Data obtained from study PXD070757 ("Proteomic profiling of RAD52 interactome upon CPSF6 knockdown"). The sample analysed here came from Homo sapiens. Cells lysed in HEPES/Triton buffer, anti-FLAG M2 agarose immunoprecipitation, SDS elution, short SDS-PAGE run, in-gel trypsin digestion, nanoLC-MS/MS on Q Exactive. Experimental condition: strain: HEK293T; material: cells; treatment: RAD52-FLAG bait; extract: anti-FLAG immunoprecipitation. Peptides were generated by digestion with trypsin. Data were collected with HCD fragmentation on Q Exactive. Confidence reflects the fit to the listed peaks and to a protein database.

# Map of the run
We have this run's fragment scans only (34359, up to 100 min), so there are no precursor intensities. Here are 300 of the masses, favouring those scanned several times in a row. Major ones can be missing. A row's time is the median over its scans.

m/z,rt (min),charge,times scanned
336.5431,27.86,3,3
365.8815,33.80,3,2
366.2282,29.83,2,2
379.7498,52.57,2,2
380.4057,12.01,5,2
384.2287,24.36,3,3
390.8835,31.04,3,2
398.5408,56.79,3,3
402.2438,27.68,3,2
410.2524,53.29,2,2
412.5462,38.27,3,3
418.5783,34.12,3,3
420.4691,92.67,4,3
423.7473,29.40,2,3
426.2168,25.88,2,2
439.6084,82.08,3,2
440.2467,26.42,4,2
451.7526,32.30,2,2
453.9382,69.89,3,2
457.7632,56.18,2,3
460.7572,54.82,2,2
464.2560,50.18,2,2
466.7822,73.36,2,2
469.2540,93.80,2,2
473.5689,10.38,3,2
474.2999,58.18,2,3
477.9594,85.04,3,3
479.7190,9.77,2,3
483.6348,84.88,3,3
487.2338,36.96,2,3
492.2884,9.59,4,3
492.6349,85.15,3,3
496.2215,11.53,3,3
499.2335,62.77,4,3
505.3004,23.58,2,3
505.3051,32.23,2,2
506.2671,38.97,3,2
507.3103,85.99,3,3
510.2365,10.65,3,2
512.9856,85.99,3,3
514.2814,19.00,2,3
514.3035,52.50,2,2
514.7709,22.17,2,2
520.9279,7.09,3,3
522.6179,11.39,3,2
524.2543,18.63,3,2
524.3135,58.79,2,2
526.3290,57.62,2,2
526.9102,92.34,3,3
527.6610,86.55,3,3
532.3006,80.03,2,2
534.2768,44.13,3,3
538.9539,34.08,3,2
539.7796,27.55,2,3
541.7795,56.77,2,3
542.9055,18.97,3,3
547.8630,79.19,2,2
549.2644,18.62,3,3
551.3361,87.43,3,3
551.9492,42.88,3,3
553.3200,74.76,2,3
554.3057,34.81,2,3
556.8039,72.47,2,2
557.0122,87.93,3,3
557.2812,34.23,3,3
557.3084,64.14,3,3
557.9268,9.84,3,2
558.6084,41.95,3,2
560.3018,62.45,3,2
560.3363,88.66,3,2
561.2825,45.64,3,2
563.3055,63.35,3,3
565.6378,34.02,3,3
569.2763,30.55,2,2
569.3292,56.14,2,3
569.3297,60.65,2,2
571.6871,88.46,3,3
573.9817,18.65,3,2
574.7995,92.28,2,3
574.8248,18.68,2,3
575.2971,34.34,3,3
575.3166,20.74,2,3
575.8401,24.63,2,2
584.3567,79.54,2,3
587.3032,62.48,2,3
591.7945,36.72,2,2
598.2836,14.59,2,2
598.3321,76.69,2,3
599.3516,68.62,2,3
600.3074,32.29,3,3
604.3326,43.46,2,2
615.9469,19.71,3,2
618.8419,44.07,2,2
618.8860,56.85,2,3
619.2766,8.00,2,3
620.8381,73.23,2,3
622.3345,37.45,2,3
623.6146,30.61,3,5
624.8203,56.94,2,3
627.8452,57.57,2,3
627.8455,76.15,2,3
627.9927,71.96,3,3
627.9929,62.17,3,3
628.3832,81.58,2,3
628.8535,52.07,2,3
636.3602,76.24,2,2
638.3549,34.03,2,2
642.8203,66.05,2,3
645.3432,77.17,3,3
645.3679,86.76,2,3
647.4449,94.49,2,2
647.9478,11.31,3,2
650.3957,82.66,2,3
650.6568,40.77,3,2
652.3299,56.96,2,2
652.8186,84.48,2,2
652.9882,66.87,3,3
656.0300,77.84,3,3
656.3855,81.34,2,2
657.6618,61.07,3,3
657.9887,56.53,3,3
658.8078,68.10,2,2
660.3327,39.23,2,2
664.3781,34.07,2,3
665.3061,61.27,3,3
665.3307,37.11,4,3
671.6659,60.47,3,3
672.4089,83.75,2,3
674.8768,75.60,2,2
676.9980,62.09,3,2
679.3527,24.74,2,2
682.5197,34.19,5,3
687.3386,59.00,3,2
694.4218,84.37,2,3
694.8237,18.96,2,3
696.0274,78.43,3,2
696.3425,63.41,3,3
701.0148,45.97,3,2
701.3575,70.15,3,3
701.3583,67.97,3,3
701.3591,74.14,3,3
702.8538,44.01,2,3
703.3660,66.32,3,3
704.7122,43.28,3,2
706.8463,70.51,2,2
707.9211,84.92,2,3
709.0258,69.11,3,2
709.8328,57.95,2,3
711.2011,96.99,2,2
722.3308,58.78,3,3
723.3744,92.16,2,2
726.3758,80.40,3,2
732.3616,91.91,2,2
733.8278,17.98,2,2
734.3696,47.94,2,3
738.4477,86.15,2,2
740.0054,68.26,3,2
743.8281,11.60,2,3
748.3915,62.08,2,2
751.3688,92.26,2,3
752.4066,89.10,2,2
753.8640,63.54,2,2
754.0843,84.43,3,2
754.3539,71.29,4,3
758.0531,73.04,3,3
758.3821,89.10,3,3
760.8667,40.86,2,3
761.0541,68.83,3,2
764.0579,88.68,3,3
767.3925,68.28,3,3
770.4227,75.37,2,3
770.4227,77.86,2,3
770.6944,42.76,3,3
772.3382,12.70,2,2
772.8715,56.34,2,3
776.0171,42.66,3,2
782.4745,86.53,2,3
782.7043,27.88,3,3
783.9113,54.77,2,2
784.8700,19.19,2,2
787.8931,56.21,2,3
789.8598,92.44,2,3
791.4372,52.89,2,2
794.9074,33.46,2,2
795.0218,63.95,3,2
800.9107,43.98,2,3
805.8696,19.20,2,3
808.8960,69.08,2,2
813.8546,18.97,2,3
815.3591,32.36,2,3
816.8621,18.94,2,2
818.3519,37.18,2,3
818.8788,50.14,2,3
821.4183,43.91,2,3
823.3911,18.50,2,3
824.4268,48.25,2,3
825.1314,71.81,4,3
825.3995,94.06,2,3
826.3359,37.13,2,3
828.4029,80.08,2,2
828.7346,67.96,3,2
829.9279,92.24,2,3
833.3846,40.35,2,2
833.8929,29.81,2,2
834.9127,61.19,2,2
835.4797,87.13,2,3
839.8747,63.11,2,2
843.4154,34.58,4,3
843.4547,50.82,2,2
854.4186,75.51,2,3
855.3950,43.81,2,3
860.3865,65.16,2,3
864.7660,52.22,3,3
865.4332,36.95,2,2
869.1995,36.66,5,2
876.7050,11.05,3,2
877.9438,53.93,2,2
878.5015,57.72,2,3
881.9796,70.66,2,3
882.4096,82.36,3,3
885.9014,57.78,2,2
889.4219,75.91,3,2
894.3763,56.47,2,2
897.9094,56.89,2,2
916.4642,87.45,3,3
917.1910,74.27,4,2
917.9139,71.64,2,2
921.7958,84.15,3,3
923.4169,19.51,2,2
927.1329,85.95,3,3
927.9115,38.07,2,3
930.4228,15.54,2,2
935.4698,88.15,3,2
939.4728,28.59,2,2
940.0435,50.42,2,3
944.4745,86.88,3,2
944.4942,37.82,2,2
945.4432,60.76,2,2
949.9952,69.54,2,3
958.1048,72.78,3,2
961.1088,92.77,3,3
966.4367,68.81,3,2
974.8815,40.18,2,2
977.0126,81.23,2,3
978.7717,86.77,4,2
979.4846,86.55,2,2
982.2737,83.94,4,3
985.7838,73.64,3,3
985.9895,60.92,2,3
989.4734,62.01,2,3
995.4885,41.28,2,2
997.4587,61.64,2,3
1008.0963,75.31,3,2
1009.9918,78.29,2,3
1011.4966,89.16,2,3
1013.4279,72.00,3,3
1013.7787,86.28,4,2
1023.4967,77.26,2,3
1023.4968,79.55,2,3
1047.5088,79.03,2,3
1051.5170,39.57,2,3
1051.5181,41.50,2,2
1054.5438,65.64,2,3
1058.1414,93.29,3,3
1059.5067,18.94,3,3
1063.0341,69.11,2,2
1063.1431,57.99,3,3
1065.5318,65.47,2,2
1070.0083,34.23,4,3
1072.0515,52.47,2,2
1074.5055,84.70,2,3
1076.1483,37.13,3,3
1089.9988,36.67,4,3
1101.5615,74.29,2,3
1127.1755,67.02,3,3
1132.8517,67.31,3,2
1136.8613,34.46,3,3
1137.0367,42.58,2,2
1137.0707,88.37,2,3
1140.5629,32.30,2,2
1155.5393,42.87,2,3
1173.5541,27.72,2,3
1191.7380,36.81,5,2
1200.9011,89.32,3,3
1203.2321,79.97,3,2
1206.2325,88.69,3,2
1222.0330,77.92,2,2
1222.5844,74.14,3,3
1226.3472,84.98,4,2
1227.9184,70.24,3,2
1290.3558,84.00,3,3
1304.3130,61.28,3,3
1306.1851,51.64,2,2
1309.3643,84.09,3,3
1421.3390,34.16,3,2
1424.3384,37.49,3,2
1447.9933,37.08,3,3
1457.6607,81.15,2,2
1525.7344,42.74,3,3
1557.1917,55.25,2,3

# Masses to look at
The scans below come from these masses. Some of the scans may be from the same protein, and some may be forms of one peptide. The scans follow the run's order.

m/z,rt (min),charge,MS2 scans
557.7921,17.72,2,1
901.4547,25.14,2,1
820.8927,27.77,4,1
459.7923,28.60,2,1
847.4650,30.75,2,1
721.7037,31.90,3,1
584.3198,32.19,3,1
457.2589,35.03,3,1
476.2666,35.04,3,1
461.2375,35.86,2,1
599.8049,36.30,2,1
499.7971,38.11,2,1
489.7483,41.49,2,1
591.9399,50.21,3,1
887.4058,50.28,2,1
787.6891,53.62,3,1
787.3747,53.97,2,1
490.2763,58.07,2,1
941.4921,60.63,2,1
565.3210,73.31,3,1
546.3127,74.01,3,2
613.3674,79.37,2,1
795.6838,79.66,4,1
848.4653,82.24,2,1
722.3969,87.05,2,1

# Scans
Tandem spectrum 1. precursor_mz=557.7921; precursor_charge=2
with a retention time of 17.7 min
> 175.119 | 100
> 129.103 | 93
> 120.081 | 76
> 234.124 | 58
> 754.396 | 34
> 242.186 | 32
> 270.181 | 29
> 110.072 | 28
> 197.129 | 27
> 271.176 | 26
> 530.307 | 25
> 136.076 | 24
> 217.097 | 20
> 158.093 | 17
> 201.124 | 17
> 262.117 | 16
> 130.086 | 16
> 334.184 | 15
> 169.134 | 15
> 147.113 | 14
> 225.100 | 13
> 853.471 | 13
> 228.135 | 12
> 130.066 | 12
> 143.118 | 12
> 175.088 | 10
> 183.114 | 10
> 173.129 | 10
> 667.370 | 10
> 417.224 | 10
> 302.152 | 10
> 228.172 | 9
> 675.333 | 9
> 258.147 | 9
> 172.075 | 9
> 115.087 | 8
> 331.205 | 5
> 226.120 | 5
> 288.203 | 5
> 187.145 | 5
What each peak is:
- imm(H), 110.072
- imm(F), 120.081
- y1-17, 158.093
- y1, 175.119
- internal-SH, 225.100
- internal-LN, 228.135
- a2, 234.124
- b2, 262.117
- y5(2+), 334.184
- y3, 417.224
- y4, 530.307
- y5, 667.370
- y6, 754.396
- y7, 853.471
Call: NFVSHLNQR
Probability correct: 99%

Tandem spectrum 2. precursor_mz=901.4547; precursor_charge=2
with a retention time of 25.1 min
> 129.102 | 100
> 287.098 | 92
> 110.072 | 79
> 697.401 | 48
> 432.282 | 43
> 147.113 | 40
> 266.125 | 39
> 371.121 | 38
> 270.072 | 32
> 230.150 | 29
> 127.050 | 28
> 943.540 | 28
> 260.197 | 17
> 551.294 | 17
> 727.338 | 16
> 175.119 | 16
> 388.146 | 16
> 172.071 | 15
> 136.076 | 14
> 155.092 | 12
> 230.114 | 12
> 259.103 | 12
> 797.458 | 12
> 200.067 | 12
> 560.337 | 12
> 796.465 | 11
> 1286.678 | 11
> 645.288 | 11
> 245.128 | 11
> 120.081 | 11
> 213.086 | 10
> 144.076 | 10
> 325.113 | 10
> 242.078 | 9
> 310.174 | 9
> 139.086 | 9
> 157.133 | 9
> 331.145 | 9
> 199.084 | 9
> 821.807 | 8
What each peak is:
- imm(H), 110.072
- imm(F), 120.081
- y1-18, 129.102
- a1, 144.076
- y1, 147.113
- b1, 172.071
- internal-QT, 230.114
- internal-TK, 230.150
- a2, 259.103
- y2, 260.197
- internal-HQ, 266.125
- b2-17, 270.072
- b2, 287.098
- b3-17, 371.121
- b3, 388.146
- y4, 432.282
- y5, 560.337
- b5, 645.288
- y6, 697.401
- b12-18(2+), 727.338
- y7, 796.465
- y8, 943.540
- y11, 1286.678
Call: (+57.02)-NDTKEDVFVHQTAIK
Probability correct: 85%

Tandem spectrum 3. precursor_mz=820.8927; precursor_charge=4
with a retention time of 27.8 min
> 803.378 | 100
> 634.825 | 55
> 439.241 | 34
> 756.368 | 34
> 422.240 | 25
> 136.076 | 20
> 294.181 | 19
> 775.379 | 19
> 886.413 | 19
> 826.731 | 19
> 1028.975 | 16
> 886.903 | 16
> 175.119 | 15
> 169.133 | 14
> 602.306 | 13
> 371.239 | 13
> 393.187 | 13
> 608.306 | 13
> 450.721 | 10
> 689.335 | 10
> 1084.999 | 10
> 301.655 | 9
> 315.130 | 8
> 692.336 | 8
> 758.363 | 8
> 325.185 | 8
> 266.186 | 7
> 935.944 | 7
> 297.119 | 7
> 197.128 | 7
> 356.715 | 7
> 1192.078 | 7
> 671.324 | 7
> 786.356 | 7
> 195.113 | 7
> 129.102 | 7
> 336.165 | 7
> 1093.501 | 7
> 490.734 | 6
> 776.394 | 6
What each peak is:
- imm(Y), 136.076
- internal-PV-28, 169.133
- y1, 175.119
- internal-PP, 195.113
- internal-PV, 197.128
- internal-PPV, 294.181
- internal-QGE-18, 297.119
- b4(2+), 301.655
- internal-QGE, 315.130
- internal-PVQ, 325.185
- b5-18(2+), 336.165
- y6(2+), 356.715
- y3, 371.239
- b6-18(2+), 393.187
- internal-PPVQ, 422.240
- b3, 439.241
- b7(2+), 450.721
- b8-17(2+), 490.734
- b4, 602.306
- internal-PPVQGE, 608.306
- y12(2+), 634.825
- b5-18, 671.324
- b5, 689.335
- y13(2+), 692.336
- y15(2+), 756.368
- a6, 775.379
- b6-17, 786.356
- b6, 803.378
- y24(3+), 826.731
- y17(2+), 886.413
- y18(2+), 935.944
- y20(2+), 1028.975
Call: (+57.02)-RPQYSNPPVQGEVMEGADNQGAGEQGRPVR
Probability correct: 40%

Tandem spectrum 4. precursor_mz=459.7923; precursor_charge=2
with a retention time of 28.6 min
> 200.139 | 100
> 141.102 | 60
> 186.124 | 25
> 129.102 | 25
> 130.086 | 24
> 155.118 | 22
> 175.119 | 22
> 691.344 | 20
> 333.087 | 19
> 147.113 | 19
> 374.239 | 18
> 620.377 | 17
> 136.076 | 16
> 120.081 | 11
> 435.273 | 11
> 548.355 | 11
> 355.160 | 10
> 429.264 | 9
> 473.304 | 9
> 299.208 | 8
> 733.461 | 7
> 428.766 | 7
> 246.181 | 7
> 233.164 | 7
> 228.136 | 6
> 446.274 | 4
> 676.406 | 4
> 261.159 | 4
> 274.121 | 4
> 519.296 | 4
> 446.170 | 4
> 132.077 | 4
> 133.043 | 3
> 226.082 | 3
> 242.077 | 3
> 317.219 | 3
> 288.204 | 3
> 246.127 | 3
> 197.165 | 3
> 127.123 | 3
What each peak is:
- imm(F), 120.081
- y1-18, 129.102
- y1-17, 130.086
- y1, 147.113
- b2, 200.139
- y3, 374.239
- b4, 446.274
- y4, 473.304
Call: KAFVVNIK
Probability correct: 80%
Runners-up: KAVFVNIK [10%]

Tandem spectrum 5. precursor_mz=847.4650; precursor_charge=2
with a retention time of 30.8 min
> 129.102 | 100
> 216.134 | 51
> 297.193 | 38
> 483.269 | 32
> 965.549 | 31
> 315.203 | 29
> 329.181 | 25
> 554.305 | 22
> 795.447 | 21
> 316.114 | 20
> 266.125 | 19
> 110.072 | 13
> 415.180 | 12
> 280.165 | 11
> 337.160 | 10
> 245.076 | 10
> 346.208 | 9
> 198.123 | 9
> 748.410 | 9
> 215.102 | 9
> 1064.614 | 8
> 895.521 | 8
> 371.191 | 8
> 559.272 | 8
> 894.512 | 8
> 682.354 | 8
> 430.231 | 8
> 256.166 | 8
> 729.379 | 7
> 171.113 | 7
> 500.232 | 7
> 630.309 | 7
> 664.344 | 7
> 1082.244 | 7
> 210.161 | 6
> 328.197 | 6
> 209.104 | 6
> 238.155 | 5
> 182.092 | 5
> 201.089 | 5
What each peak is:
- imm(H), 110.072
- y1-18, 129.102
- internal-AV, 171.113
- b2-18, 198.123
- internal-EA, 201.089
- internal-AH, 209.104
- internal-VD, 215.102
- b2, 216.134
- internal-DE, 245.076
- internal-HQ, 266.125
- b3-18, 297.193
- b3, 315.203
- internal-DEA, 316.114
- y3-18, 328.197
- y3-17, 329.181
- internal-QAH, 337.160
- y3, 346.208
- internal-EAVA, 371.191
- internal-VDEA, 415.180
- b4, 430.231
- y4, 483.269
- y5, 554.305
- b5, 559.272
- b6, 630.309
- y6, 682.354
- b7, 729.379
- y7, 795.447
- y8, 894.512
- y8 iso1, 895.521
- y9, 965.549
- y10, 1064.614
Call: SKVDEAVAVLQAHQAK
Probability correct: 99%

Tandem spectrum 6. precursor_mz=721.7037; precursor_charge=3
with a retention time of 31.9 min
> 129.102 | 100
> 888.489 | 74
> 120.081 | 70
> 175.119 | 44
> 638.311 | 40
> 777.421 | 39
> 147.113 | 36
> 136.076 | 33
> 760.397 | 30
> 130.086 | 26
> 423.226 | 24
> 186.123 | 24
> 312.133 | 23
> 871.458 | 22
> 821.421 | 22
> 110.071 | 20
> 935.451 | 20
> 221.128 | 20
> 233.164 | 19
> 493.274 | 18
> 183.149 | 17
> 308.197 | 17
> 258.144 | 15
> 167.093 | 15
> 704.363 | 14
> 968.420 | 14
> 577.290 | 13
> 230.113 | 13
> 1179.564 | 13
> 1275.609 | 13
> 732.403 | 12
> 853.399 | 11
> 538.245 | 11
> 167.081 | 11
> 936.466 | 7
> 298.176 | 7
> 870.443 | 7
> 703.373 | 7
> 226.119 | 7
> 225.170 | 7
What each peak is:
- imm(F), 120.081
- y1-18, 129.102
- y1-17, 130.086
- y1, 147.113
- internal-GK, 186.123
- y2-18, 258.144
- internal-PLS, 298.176
- internal-PPL, 308.197
- y3, 423.226
- b10(2+), 493.274
- y4, 538.245
- y11(2+), 638.311
- b7, 703.373
- a8, 732.403
- b8, 760.397
- b9-17, 871.458
- b9, 888.489
- y8, 968.420
- y11, 1275.609
Call: RLSSASTGKPPLSVEDDFEK
Probability correct: 90%

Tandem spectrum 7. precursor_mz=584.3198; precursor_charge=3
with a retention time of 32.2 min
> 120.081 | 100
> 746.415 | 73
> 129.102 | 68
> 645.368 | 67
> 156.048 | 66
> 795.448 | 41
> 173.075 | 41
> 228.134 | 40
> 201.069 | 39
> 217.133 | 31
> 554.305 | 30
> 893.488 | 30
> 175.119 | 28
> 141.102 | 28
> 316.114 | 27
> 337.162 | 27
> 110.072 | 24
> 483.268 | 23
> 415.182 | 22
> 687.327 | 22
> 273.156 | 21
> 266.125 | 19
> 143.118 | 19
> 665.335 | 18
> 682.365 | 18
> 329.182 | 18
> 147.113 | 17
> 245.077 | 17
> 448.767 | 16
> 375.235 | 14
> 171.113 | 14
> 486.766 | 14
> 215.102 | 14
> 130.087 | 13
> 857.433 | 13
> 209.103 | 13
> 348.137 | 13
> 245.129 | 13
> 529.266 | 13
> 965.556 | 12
Against scan 5, this peptide measures about 57.02 Da heavier. Recurring here: that scan's y4, y5, y6, y7 and y9. Shifted by that mass: scan 5's b2 to 273.156, b6 to 687.327.
What each peak is:
- imm(H), 110.072
- y1-18, 129.102
- y1-17, 130.087
- y1, 147.113
- b2, 273.156
- internal-DEA, 316.114
- y3-17, 329.182
- internal-QAH, 337.162
- internal-VDEA, 415.182
- y4, 483.268
- y5, 554.305
- y6-17, 665.335
- y6, 682.365
- b6, 687.327
- y7, 795.448
- b8, 857.433
- y9, 965.556
Call: (+57.02)-SKVDEAVAVLQAHQAK
Probability correct: 55%
Runners-up: SK(+57.02)VDEAVAVLQAHQAK [15%]

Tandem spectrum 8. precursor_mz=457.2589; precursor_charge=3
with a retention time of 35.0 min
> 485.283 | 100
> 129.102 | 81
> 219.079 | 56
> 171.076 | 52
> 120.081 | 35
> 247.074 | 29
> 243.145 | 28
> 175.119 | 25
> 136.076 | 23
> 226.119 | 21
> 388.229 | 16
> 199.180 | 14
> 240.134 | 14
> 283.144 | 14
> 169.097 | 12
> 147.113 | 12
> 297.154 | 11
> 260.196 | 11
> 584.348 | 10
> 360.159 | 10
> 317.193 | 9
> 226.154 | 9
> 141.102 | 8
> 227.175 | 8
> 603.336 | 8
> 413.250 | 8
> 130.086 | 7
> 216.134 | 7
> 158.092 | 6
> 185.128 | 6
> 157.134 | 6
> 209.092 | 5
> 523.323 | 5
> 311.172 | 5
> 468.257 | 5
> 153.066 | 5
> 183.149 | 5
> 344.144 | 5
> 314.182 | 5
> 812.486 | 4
What each peak is:
- internal-PA-28, 141.102
- internal-LA-28, 157.134
- y1-17, 158.092
- internal-PA, 169.097
- y1, 175.119
- internal-LA, 185.128
- internal-LL-28, 199.180
- a2, 219.079
- internal-LL, 227.175
- internal-PAA, 240.134
- y5(2+), 243.145
- b2, 247.074
- internal-PAAA, 311.172
- internal-ANK, 314.182
- y3, 317.193
- b3, 360.159
- y4, 388.229
- internal-ANKV, 413.250
- y5-17, 468.257
- y5, 485.283
- y6, 584.348
Call: DMLLANKVPAAAR
Probability correct: 99%

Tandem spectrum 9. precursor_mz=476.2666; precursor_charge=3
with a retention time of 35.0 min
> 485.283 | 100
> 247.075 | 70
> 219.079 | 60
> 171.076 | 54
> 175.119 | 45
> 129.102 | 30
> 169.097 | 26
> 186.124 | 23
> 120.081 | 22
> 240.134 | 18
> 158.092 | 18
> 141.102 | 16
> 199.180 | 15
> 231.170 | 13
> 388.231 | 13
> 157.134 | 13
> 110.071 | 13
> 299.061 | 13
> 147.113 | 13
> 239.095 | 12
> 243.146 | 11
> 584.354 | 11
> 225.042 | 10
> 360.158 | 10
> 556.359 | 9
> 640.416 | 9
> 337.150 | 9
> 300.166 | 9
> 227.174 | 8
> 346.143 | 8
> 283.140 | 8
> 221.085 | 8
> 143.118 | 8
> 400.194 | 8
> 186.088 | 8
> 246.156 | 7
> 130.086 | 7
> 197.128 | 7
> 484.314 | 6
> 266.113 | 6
Relative to scan 8, this peptide measures about 57.02 Da heavier. Shared peaks include that scan's b2, b3, y1, y4, y5, y5(2+) and y6.
What each peak is:
- internal-PA-28, 141.102
- y1-17, 158.092
- internal-PA, 169.097
- y1, 175.119
- internal-AN, 186.088
- internal-VP, 197.128
- internal-LL-28, 199.180
- a2, 219.079
- internal-LL, 227.174
- internal-PAA, 240.134
- y5(2+), 243.146
- y2, 246.156
- b2, 247.075
- y3-17, 300.166
- b3, 360.158
- y4, 388.231
- y5, 485.283
- y6, 584.354
Call: DMLLANK(+57.02)VPAAAR
Probability correct: 70%

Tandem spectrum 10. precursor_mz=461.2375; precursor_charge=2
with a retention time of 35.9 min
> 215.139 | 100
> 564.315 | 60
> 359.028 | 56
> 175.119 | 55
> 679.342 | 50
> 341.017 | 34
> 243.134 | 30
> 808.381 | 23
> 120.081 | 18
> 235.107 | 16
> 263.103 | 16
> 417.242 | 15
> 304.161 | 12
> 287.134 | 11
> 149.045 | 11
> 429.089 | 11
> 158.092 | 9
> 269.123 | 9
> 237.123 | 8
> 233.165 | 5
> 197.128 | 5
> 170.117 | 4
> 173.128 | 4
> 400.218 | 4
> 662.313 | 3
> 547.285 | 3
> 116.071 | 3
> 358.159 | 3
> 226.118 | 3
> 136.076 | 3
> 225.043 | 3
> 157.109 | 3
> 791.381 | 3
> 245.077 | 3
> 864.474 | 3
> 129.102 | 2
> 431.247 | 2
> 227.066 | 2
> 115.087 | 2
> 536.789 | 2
What each peak is:
- imm(F), 120.081
- y1-18, 157.109
- y1-17, 158.092
- y1, 175.119
- a2, 215.139
- internal-ED-18, 227.066
- internal-DF-28, 235.107
- b2, 243.134
- internal-ED, 245.077
- internal-DF, 263.103
- y2-17, 287.134
- y2, 304.161
- b3, 358.159
- y3-17, 400.218
- y3, 417.242
- y4-17, 547.285
- y4, 564.315
- y5-17, 662.313
- y5, 679.342
- y6, 808.381
Call: IEDFLER
Probability correct: 99%

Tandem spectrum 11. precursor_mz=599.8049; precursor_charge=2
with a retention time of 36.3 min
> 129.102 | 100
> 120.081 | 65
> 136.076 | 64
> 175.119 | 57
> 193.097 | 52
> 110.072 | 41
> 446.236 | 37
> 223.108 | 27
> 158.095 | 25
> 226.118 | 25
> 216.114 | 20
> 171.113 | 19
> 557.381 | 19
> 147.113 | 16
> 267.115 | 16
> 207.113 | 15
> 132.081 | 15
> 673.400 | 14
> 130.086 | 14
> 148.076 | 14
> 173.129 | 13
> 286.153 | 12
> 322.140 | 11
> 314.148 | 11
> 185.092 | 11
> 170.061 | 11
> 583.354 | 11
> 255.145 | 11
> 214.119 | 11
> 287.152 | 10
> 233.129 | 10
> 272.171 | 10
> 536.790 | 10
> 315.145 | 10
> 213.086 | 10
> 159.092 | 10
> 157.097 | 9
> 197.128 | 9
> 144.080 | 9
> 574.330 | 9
What each peak is: nothing assigned
Call: unknown

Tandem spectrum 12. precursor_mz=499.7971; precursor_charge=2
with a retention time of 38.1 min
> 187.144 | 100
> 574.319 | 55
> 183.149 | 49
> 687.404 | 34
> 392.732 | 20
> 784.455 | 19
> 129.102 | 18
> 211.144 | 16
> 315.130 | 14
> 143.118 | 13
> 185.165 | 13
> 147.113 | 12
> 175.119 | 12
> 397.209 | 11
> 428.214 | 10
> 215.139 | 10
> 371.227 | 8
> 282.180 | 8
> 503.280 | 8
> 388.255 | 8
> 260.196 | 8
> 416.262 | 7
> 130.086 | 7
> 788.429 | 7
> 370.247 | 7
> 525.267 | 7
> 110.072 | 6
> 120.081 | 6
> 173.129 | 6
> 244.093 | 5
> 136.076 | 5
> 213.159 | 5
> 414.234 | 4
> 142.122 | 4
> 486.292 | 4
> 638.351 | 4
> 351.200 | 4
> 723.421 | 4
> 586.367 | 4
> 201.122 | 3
What each peak is:
- y1-18, 129.102
- y1-17, 130.086
- y1, 147.113
- internal-LP-28, 183.149
- a2, 187.144
- internal-LP, 211.144
- b2, 215.139
- internal-DQ, 244.093
- y2, 260.196
- internal-PLA, 282.180
- internal-ADQ, 315.130
- y3-18, 370.247
- y3-17, 371.227
- y3, 388.255
- y7(2+), 392.732
- internal-PLAD, 397.209
- internal-LADQ, 428.214
- y4, 503.280
- internal-PLADQ, 525.267
- y5, 574.319
- internal-PLADQI, 638.351
- y6, 687.404
- y7, 784.455
Call: TLPLADQIK
Probability correct: 99%

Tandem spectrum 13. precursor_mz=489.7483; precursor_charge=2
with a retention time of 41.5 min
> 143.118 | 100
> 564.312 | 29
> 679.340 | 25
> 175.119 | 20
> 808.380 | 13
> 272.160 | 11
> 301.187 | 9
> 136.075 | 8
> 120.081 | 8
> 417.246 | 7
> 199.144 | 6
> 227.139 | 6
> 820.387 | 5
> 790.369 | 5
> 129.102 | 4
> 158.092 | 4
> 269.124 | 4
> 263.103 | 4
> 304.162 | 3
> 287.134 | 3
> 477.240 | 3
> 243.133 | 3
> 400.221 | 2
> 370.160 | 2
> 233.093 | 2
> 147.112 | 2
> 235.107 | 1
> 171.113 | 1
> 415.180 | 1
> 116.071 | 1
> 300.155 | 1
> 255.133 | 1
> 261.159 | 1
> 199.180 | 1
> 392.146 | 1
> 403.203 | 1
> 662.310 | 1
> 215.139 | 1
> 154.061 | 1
Relative to scan 10, the neutral mass is about 57.02 Da heavier. Shared peaks include scan 10's y1, y2, y3, y4, y5 and y6. Shifted by that mass: scan 10's b2 to 300.155, b3 to 415.180.
What each peak is:
- imm(F), 120.081
- a1, 143.118
- y1-17, 158.092
- b1, 171.113
- y1, 175.119
- internal-LE-28, 215.139
- internal-DF-28, 235.107
- internal-LE, 243.133
- internal-FL, 261.159
- internal-DF, 263.103
- a2, 272.160
- y2-17, 287.134
- b2, 300.155
- y2, 304.162
- internal-EDF, 392.146
- y3-17, 400.221
- b3, 415.180
- y3, 417.246
- y4, 564.312
- y5-17, 662.310
- y5, 679.340
- y6-18, 790.369
- y6, 808.380
Call: (+57.02)-IEDFLER
Probability correct: 90%

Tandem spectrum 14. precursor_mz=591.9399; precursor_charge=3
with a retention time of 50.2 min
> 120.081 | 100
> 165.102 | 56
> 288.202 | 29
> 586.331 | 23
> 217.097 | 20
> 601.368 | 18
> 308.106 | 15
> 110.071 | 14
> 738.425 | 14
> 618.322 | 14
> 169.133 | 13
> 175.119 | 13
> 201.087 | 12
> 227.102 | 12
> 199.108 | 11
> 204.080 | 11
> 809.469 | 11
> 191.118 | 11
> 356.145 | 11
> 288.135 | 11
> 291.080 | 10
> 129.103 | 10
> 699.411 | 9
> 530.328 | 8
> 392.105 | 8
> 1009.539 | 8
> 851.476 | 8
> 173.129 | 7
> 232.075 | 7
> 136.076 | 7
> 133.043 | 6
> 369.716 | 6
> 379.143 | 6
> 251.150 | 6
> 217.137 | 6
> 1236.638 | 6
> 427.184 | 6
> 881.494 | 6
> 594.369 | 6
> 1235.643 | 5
What each peak is:
- imm(H), 110.071
- imm(F), 120.081
- imm(C(cam)), 133.043
- y1, 175.119
- internal-PE-28, 199.108
- internal-EA, 201.087
- internal-C(+57.02)A-28, 204.080
- internal-PE, 227.102
- internal-C(+57.02)A, 232.075
- y2, 288.202
- b2, 308.106
- internal-PEE, 356.145
- y6(2+), 369.716
- b3, 379.143
- internal-C(+57.02)AC(+57.02), 392.105
- internal-PEEA, 427.184
- y4, 530.328
- y5, 601.368
- y11(2+), 618.322
- y6, 738.425
- y7, 809.469
- y9, 1009.539
- y11, 1235.643
- y11 iso1, 1236.638
Call: FC(+57.02)AC(+57.02)PEEAAHALELR
Probability correct: 99%

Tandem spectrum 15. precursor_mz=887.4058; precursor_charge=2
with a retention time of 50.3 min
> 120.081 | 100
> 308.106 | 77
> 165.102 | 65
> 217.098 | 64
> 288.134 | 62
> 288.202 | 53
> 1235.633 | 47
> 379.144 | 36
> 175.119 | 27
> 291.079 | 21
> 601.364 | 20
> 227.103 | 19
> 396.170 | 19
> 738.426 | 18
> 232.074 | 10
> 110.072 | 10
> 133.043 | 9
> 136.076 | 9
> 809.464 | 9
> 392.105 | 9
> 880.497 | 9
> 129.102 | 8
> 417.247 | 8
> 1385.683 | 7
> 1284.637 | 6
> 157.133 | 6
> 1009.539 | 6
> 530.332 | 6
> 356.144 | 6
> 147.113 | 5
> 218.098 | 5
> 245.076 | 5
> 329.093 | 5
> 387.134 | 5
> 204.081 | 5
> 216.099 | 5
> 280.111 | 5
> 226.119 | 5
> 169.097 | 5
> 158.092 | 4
Same neutral mass as scan 14, in a different charge state and at about the same time. Shared peaks include scan 14's y1, y2, y4, y5, y6, y7, y9 and y11.
What each peak is:
- imm(H), 110.072
- imm(F), 120.081
- imm(C(cam)), 133.043
- y1-17, 158.092
- y1, 175.119
- internal-C(+57.02)A-28, 204.081
- internal-PE, 227.103
- internal-C(+57.02)A, 232.074
- a2, 280.111
- y2, 288.202
- b2, 308.106
- internal-PEE, 356.144
- b3, 379.144
- internal-C(+57.02)PE, 387.134
- internal-C(+57.02)AC(+57.02), 392.105
- y3, 417.247
- y4, 530.332
- y5, 601.364
- y6, 738.426
- y7, 809.464
- y8, 880.497
- y9, 1009.539
- y11, 1235.633
Call: FC(+57.02)AC(+57.02)PEEAAHALELR
Probability correct: 99%

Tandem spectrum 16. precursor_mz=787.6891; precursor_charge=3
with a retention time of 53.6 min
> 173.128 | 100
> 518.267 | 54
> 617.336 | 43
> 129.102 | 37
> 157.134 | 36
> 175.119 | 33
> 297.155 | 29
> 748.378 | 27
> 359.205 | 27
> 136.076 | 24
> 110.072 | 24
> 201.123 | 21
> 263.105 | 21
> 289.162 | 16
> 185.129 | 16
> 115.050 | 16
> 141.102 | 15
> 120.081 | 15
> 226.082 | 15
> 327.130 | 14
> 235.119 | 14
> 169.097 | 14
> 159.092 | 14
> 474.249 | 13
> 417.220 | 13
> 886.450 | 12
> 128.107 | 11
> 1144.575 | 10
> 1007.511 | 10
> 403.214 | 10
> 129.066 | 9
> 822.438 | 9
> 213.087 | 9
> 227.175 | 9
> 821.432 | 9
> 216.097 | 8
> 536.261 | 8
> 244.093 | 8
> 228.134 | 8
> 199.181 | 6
What each peak is:
- imm(H), 110.072
- imm(F), 120.081
- imm(Y), 136.076
- imm(W), 159.092
- a2, 173.128
- y1, 175.119
- b2, 201.123
- y3, 403.214
- y4, 474.249
- y7, 821.432
- y8, 1007.511
- y9, 1144.575
Call: TVEC(+57.02)YNPHTDHWSFLAPMR
Probability correct: 90%

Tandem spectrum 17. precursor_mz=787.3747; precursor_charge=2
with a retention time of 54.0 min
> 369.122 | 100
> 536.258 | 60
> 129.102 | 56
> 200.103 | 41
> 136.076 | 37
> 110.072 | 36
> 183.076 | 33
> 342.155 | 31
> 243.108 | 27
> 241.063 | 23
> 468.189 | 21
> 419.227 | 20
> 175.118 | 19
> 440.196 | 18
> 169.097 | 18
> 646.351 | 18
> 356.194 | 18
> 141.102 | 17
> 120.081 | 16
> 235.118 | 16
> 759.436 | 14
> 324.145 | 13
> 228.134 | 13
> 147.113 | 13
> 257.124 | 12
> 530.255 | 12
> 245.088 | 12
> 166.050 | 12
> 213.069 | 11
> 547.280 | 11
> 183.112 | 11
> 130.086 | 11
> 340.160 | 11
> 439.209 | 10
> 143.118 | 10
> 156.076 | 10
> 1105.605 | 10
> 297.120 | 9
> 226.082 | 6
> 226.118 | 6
What each peak is:
- imm(H), 110.072
- imm(Y), 136.076
- b2-17, 183.076
- b2, 200.103
- b3, 257.124
- y2-18, 324.145
- b4-18, 340.160
- y2, 342.155
- y3, 439.209
- y4, 536.258
Call: AQGTPAYSYVPPHW
Probability correct: 90%

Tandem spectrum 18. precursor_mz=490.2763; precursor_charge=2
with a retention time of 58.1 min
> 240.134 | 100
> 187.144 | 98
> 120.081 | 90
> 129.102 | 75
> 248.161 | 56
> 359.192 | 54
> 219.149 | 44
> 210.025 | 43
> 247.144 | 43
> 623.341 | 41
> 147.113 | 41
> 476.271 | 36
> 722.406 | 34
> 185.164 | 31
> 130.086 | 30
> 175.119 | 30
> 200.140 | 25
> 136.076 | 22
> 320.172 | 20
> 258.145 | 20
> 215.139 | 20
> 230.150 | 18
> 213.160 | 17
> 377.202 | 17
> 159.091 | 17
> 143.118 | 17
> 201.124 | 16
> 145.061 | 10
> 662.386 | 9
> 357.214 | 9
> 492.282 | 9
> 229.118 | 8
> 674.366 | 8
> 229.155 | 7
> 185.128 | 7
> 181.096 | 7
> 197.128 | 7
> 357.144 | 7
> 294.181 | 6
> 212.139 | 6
What each peak is:
- imm(F), 120.081
- y1-18, 129.102
- y1-17, 130.086
- b1, 145.061
- y1, 147.113
- internal-IV-28, 185.164
- internal-VE-28, 201.124
- internal-IV, 213.160
- internal-VF-28, 219.149
- internal-VE, 229.118
- a2, 230.150
- b2-18, 240.134
- internal-VF, 247.144
- y2, 248.161
- b2, 258.145
- b3, 357.214
- y3-18, 359.192
- y3, 377.202
- y4, 476.271
- y5, 623.341
- y6, 722.406
Call: (+43.01)-TIVFVETK
Probability correct: 45%
Runners-up: (+43.01)-TLVFVETK [45%]

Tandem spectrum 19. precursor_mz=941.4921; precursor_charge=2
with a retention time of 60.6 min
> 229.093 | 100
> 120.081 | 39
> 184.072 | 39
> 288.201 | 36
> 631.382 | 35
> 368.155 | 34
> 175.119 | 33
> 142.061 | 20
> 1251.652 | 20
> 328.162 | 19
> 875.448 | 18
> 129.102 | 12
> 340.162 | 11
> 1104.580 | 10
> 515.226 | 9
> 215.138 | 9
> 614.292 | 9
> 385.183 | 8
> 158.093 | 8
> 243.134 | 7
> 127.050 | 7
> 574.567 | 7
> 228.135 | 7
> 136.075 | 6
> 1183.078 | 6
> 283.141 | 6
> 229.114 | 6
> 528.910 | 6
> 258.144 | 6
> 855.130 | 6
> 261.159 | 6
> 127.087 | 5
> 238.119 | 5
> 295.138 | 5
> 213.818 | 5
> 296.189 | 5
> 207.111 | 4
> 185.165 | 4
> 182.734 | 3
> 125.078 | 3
What each peak is:
- imm(F), 120.081
- y1-17, 158.093
- y1, 175.119
- internal-LT, 215.138
- b2, 229.093
- internal-EI, 243.134
- internal-KE, 258.144
- y2, 288.201
- b3, 328.162
- b4-17, 368.155
- b4, 385.183
- b5-17, 515.226
- b6-17, 614.292
- y5, 631.382
- y7, 875.448
- y9, 1104.580
- y10, 1251.652
Call: (+57.02)-GNVGFVFTKEDLTEIR
Probability correct: 60%

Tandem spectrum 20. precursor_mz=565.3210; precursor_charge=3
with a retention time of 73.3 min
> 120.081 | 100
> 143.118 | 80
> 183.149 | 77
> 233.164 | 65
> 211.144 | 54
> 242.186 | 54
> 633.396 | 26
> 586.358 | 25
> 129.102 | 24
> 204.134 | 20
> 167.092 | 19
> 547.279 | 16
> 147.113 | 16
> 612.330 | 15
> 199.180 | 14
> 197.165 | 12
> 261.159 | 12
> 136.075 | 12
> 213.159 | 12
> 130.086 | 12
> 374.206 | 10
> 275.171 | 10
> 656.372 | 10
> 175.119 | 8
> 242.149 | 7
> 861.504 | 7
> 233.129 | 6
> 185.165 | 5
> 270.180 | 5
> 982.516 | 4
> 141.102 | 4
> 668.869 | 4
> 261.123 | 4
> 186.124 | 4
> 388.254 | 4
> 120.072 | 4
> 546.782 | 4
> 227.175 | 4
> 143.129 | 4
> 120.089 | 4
What each peak is:
- imm(F), 120.081
- y1-18, 129.102
- y1-17, 130.086
- y1, 147.113
- y2-18, 186.124
- y2, 204.134
- a2, 233.164
- internal-LAG, 242.149
- b2, 261.159
- y3, 275.171
- y4, 388.254
- y10-18(2+), 546.782
- y10-17(2+), 547.279
- y6, 586.358
- y11(2+), 612.330
- y12(2+), 668.869
- y9, 982.516
Call: LFPLIQAMH(+57.02)PTLAGK
Probability correct: 40%
Runners-up: LFPLIQAM(+57.02)HPTLAGK [35%]

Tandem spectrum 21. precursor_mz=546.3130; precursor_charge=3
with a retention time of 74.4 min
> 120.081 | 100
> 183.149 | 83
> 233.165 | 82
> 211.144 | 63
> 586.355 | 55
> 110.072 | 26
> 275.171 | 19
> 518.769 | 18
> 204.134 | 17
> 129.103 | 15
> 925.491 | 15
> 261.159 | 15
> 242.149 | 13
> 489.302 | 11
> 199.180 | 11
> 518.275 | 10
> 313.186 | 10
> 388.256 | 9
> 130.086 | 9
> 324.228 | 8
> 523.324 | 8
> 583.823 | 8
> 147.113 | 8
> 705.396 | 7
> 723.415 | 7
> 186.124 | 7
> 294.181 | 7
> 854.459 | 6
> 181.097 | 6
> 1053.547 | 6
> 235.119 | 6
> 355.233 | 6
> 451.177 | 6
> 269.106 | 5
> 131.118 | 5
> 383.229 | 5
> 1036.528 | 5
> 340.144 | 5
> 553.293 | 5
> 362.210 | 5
What each peak is:
- imm(H), 110.072
- imm(F), 120.081
- y1-18, 129.103
- y1-17, 130.086
- y1, 147.113
- internal-PL-28, 183.149
- y2-18, 186.124
- y2, 204.134
- internal-PL, 211.144
- a2, 233.165
- internal-HP, 235.119
- internal-IQ, 242.149
- b2, 261.159
- internal-MH, 269.106
- y3, 275.171
- internal-IQA, 313.186
- internal-PLI, 324.228
- internal-AMH, 340.144
- internal-LIQ, 355.233
- y7(2+), 362.210
- internal-PTLA, 383.229
- y4, 388.256
- y5, 489.302
- y10-18(2+), 518.275
- y10-17(2+), 518.769
- internal-PLIQA, 523.324
- y11(2+), 583.823
- y6, 586.355
- y7-18, 705.396
- y7, 723.415
- y8, 854.459
- y9, 925.491
- y10-17, 1036.528
- y10, 1053.547
Call: LFPLIQAMHPTLAGK
Probability correct: 99%

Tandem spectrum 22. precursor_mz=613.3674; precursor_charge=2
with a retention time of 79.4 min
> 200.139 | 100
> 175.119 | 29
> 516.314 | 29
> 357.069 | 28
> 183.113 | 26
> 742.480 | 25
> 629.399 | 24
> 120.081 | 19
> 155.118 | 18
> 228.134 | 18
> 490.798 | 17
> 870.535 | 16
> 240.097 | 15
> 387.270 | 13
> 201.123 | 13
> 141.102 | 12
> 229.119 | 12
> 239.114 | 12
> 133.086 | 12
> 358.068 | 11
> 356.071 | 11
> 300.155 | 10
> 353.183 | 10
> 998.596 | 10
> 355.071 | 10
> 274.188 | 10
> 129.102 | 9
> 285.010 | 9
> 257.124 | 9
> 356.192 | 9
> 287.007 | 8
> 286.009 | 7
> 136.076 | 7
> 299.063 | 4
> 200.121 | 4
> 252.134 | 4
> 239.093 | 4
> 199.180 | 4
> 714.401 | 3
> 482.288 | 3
What each peak is:
- y1, 175.119
- a2, 200.139
- b2, 228.134
- internal-QQ, 257.124
- y2, 274.188
- b3, 356.192
- y3, 387.270
- y8-18(2+), 490.798
- y4, 516.314
- y5, 629.399
- y6, 742.480
- y7, 870.535
- y8, 998.596
Call: NIQQLIELVR
Probability correct: 99%

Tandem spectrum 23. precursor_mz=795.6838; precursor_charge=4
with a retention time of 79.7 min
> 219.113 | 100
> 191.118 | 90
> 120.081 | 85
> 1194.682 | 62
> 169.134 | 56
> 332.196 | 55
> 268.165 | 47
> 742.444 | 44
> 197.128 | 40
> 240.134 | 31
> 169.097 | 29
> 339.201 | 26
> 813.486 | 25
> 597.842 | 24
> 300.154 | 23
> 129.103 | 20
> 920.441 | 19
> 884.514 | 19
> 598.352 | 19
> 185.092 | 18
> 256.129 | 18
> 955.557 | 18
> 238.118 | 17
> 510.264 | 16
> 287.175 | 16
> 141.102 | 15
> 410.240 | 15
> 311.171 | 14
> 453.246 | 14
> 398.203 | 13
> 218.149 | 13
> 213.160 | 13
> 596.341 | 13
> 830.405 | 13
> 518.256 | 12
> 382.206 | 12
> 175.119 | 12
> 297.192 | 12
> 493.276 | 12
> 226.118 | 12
What each peak is:
- imm(F), 120.081
- y1-18, 129.103
- internal-AP-28, 141.102
- internal-AP, 169.097
- internal-PV-28, 169.134
- internal-PS, 185.092
- a2, 191.118
- internal-PV, 197.128
- y2, 218.149
- b2, 219.113
- internal-PSA-18, 238.118
- internal-AAP, 240.134
- internal-PSA, 256.129
- internal-APV, 268.165
- internal-PAK, 297.192
- internal-LAD, 300.154
- internal-AAAP, 311.171
- b3, 332.196
- internal-AAPV, 339.201
- internal-PAAAA, 382.206
- internal-PVAAA, 410.240
- internal-PAAAAA, 453.246
- b5, 518.256
- internal-PAKVEA, 596.341
- y13(2+), 597.842
- y7, 742.444
- y8, 813.486
- y9, 884.514
- b9, 920.441
- y10, 955.557
- y13, 1194.682
Call: AFLADPSAFVAAAPVAAATTAAPAAAAAPAKVEAK
Probability correct: 90%

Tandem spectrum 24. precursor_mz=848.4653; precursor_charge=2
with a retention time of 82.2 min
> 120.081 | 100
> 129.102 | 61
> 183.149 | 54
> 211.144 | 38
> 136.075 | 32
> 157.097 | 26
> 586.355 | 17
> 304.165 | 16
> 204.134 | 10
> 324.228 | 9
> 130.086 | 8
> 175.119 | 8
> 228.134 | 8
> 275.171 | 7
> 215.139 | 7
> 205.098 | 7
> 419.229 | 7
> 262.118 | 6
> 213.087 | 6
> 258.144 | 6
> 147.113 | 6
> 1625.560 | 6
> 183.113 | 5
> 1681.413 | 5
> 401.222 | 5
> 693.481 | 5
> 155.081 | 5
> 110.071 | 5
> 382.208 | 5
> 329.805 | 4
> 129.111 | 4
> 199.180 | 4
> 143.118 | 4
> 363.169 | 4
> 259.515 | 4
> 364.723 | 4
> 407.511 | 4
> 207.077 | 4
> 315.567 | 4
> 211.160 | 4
Relative to scan 21, the neutral mass is about 59.00 Da heavier. The peaks in common include scan 21's y1, y2, y3 and y6.
What each peak is:
- imm(H), 110.071
- imm(F), 120.081
- a1, 129.102
- y1-17, 130.086
- y1, 147.113
- b1, 157.097
- internal-PL-28, 183.149
- y2, 204.134
- internal-PL, 211.144
- internal-TL, 215.139
- y3-17, 258.144
- y3, 275.171
- b2, 304.165
- internal-PLI, 324.228
- b3, 401.222
- y6, 586.355
Call: (+43.01)-LFPLIQAM(+15.99)HPTLAGK
Probability correct: 90%

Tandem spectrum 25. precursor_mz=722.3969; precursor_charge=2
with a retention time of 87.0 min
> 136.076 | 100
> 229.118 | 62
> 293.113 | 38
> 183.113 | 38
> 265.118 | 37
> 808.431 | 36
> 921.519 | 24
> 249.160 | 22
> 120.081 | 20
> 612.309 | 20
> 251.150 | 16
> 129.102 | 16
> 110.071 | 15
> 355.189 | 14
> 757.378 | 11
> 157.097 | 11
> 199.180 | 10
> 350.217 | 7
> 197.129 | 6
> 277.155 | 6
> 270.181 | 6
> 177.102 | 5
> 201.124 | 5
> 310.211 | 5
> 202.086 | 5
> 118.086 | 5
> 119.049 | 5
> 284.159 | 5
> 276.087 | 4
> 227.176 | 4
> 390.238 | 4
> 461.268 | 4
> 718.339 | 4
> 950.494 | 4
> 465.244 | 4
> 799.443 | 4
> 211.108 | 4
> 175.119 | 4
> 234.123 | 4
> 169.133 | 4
What each peak is:
- imm(H), 110.071
- y1, 118.086
- imm(F), 120.081
- imm(Y), 136.076
- internal-PV-28, 169.133
- internal-PV, 197.129
- internal-IL-28, 199.180
- internal-IL, 227.176
- y2-18, 229.118
- internal-LY-28, 249.160
- b2, 251.150
- internal-YE-28, 265.118
- internal-LY, 277.155
- internal-YE, 293.113
- internal-PVI, 310.211
- b3, 350.217
- b6(2+), 355.189
- internal-ILY, 390.238
- b8(2+), 461.268
- b4, 465.244
- b5, 612.309
- b7, 808.431
- b8, 921.519
Call: IHVDFPVILYEV
Probability correct: 99%

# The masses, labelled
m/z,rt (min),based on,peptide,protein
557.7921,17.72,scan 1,NFVSHLNQR,RNF138
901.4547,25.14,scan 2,(+57.02)-NDTKEDVFVHQTAIK,YBX1 (or a close relative)
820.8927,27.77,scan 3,(+57.02)-RPQYSNPPVQGEVMEGADNQGAGEQGRPVR (only a guess),"YBX1, if the peptide is right"
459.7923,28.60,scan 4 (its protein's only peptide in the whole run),KAFVVNIK (uncertain),"SYT4, if the peptide is right (rests on one peptide)"
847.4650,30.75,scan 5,SKVDEAVAVLQAHQAK,PABPC1 (or a close relative)
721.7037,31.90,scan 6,RLSSASTGKPPLSVEDDFEK,ZC3H11A (or a close relative)
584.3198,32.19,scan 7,(+57.02)-SKVDEAVAVLQAHQAK (uncertain),"PABPC1 (or a close relative), if the peptide is right"
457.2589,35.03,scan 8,DMLLANKVPAAAR,RPLP0 (or a close relative)
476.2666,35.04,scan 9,DMLLANK(+57.02)VPAAAR (uncertain),"RPLP0 (or a close relative), if the peptide is right"
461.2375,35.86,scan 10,IEDFLER,RPS9
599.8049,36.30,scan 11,unlabelled,-
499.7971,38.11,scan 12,TLPLADQIK,POLR3E
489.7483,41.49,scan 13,(+57.02)-IEDFLER,RPS9
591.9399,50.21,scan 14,FC(+57.02)AC(+57.02)PEEAAHALELR,SARS2
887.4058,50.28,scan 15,FC(+57.02)AC(+57.02)PEEAAHALELR,SARS2
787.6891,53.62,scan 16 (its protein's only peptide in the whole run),TVEC(+57.02)YNPHTDHWSFLAPMR,IVNS1ABP (rests on one peptide)
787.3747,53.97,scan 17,AQGTPAYSYVPPHW,FAM168A
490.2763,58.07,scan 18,(+43.01)-TIVFVETK (I or L uncertain),DDX3X (or a close relative)
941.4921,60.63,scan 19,(+57.02)-GNVGFVFTKEDLTEIR (uncertain),"RPLP0 (or a close relative), if the peptide is right"
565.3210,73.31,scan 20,LFPLIQAMH(+57.02)PTLAGK (only a guess),"PABPC1 (or a close relative), if the peptide is right"
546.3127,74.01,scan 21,LFPLIQAMHPTLAGK,PABPC1 (or a close relative)
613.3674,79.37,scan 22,NIQQLIELVR,URGCP
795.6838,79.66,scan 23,AFLADPSAFVAAAPVAAATTAAPAAAAAPAKVEAK,RPLP0
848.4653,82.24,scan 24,(+43.01)-LFPLIQAM(+15.99)HPTLAGK,PABPC1 (or a close relative)
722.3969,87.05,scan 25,IHVDFPVILYEV,TUSC2

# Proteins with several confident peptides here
- Scans 5, 21 and 24: 2 peptides of Polyadenylate-binding protein 1 (PABPC1, P11940). These scans cover residues 566-580 and 605-620 of its 636 residues. Each could also come from a close relative. Scans 7 and 20 may belong here too.
- Scans 8 and 23: 2 peptides of Large ribosomal subunit protein uL10 (RPLP0, P05388). These scans cover residues 100-112 and 267-301 of its 317 residues. 1 of the peptides could also come from a close relative. Scans 9 and 19 may belong here too.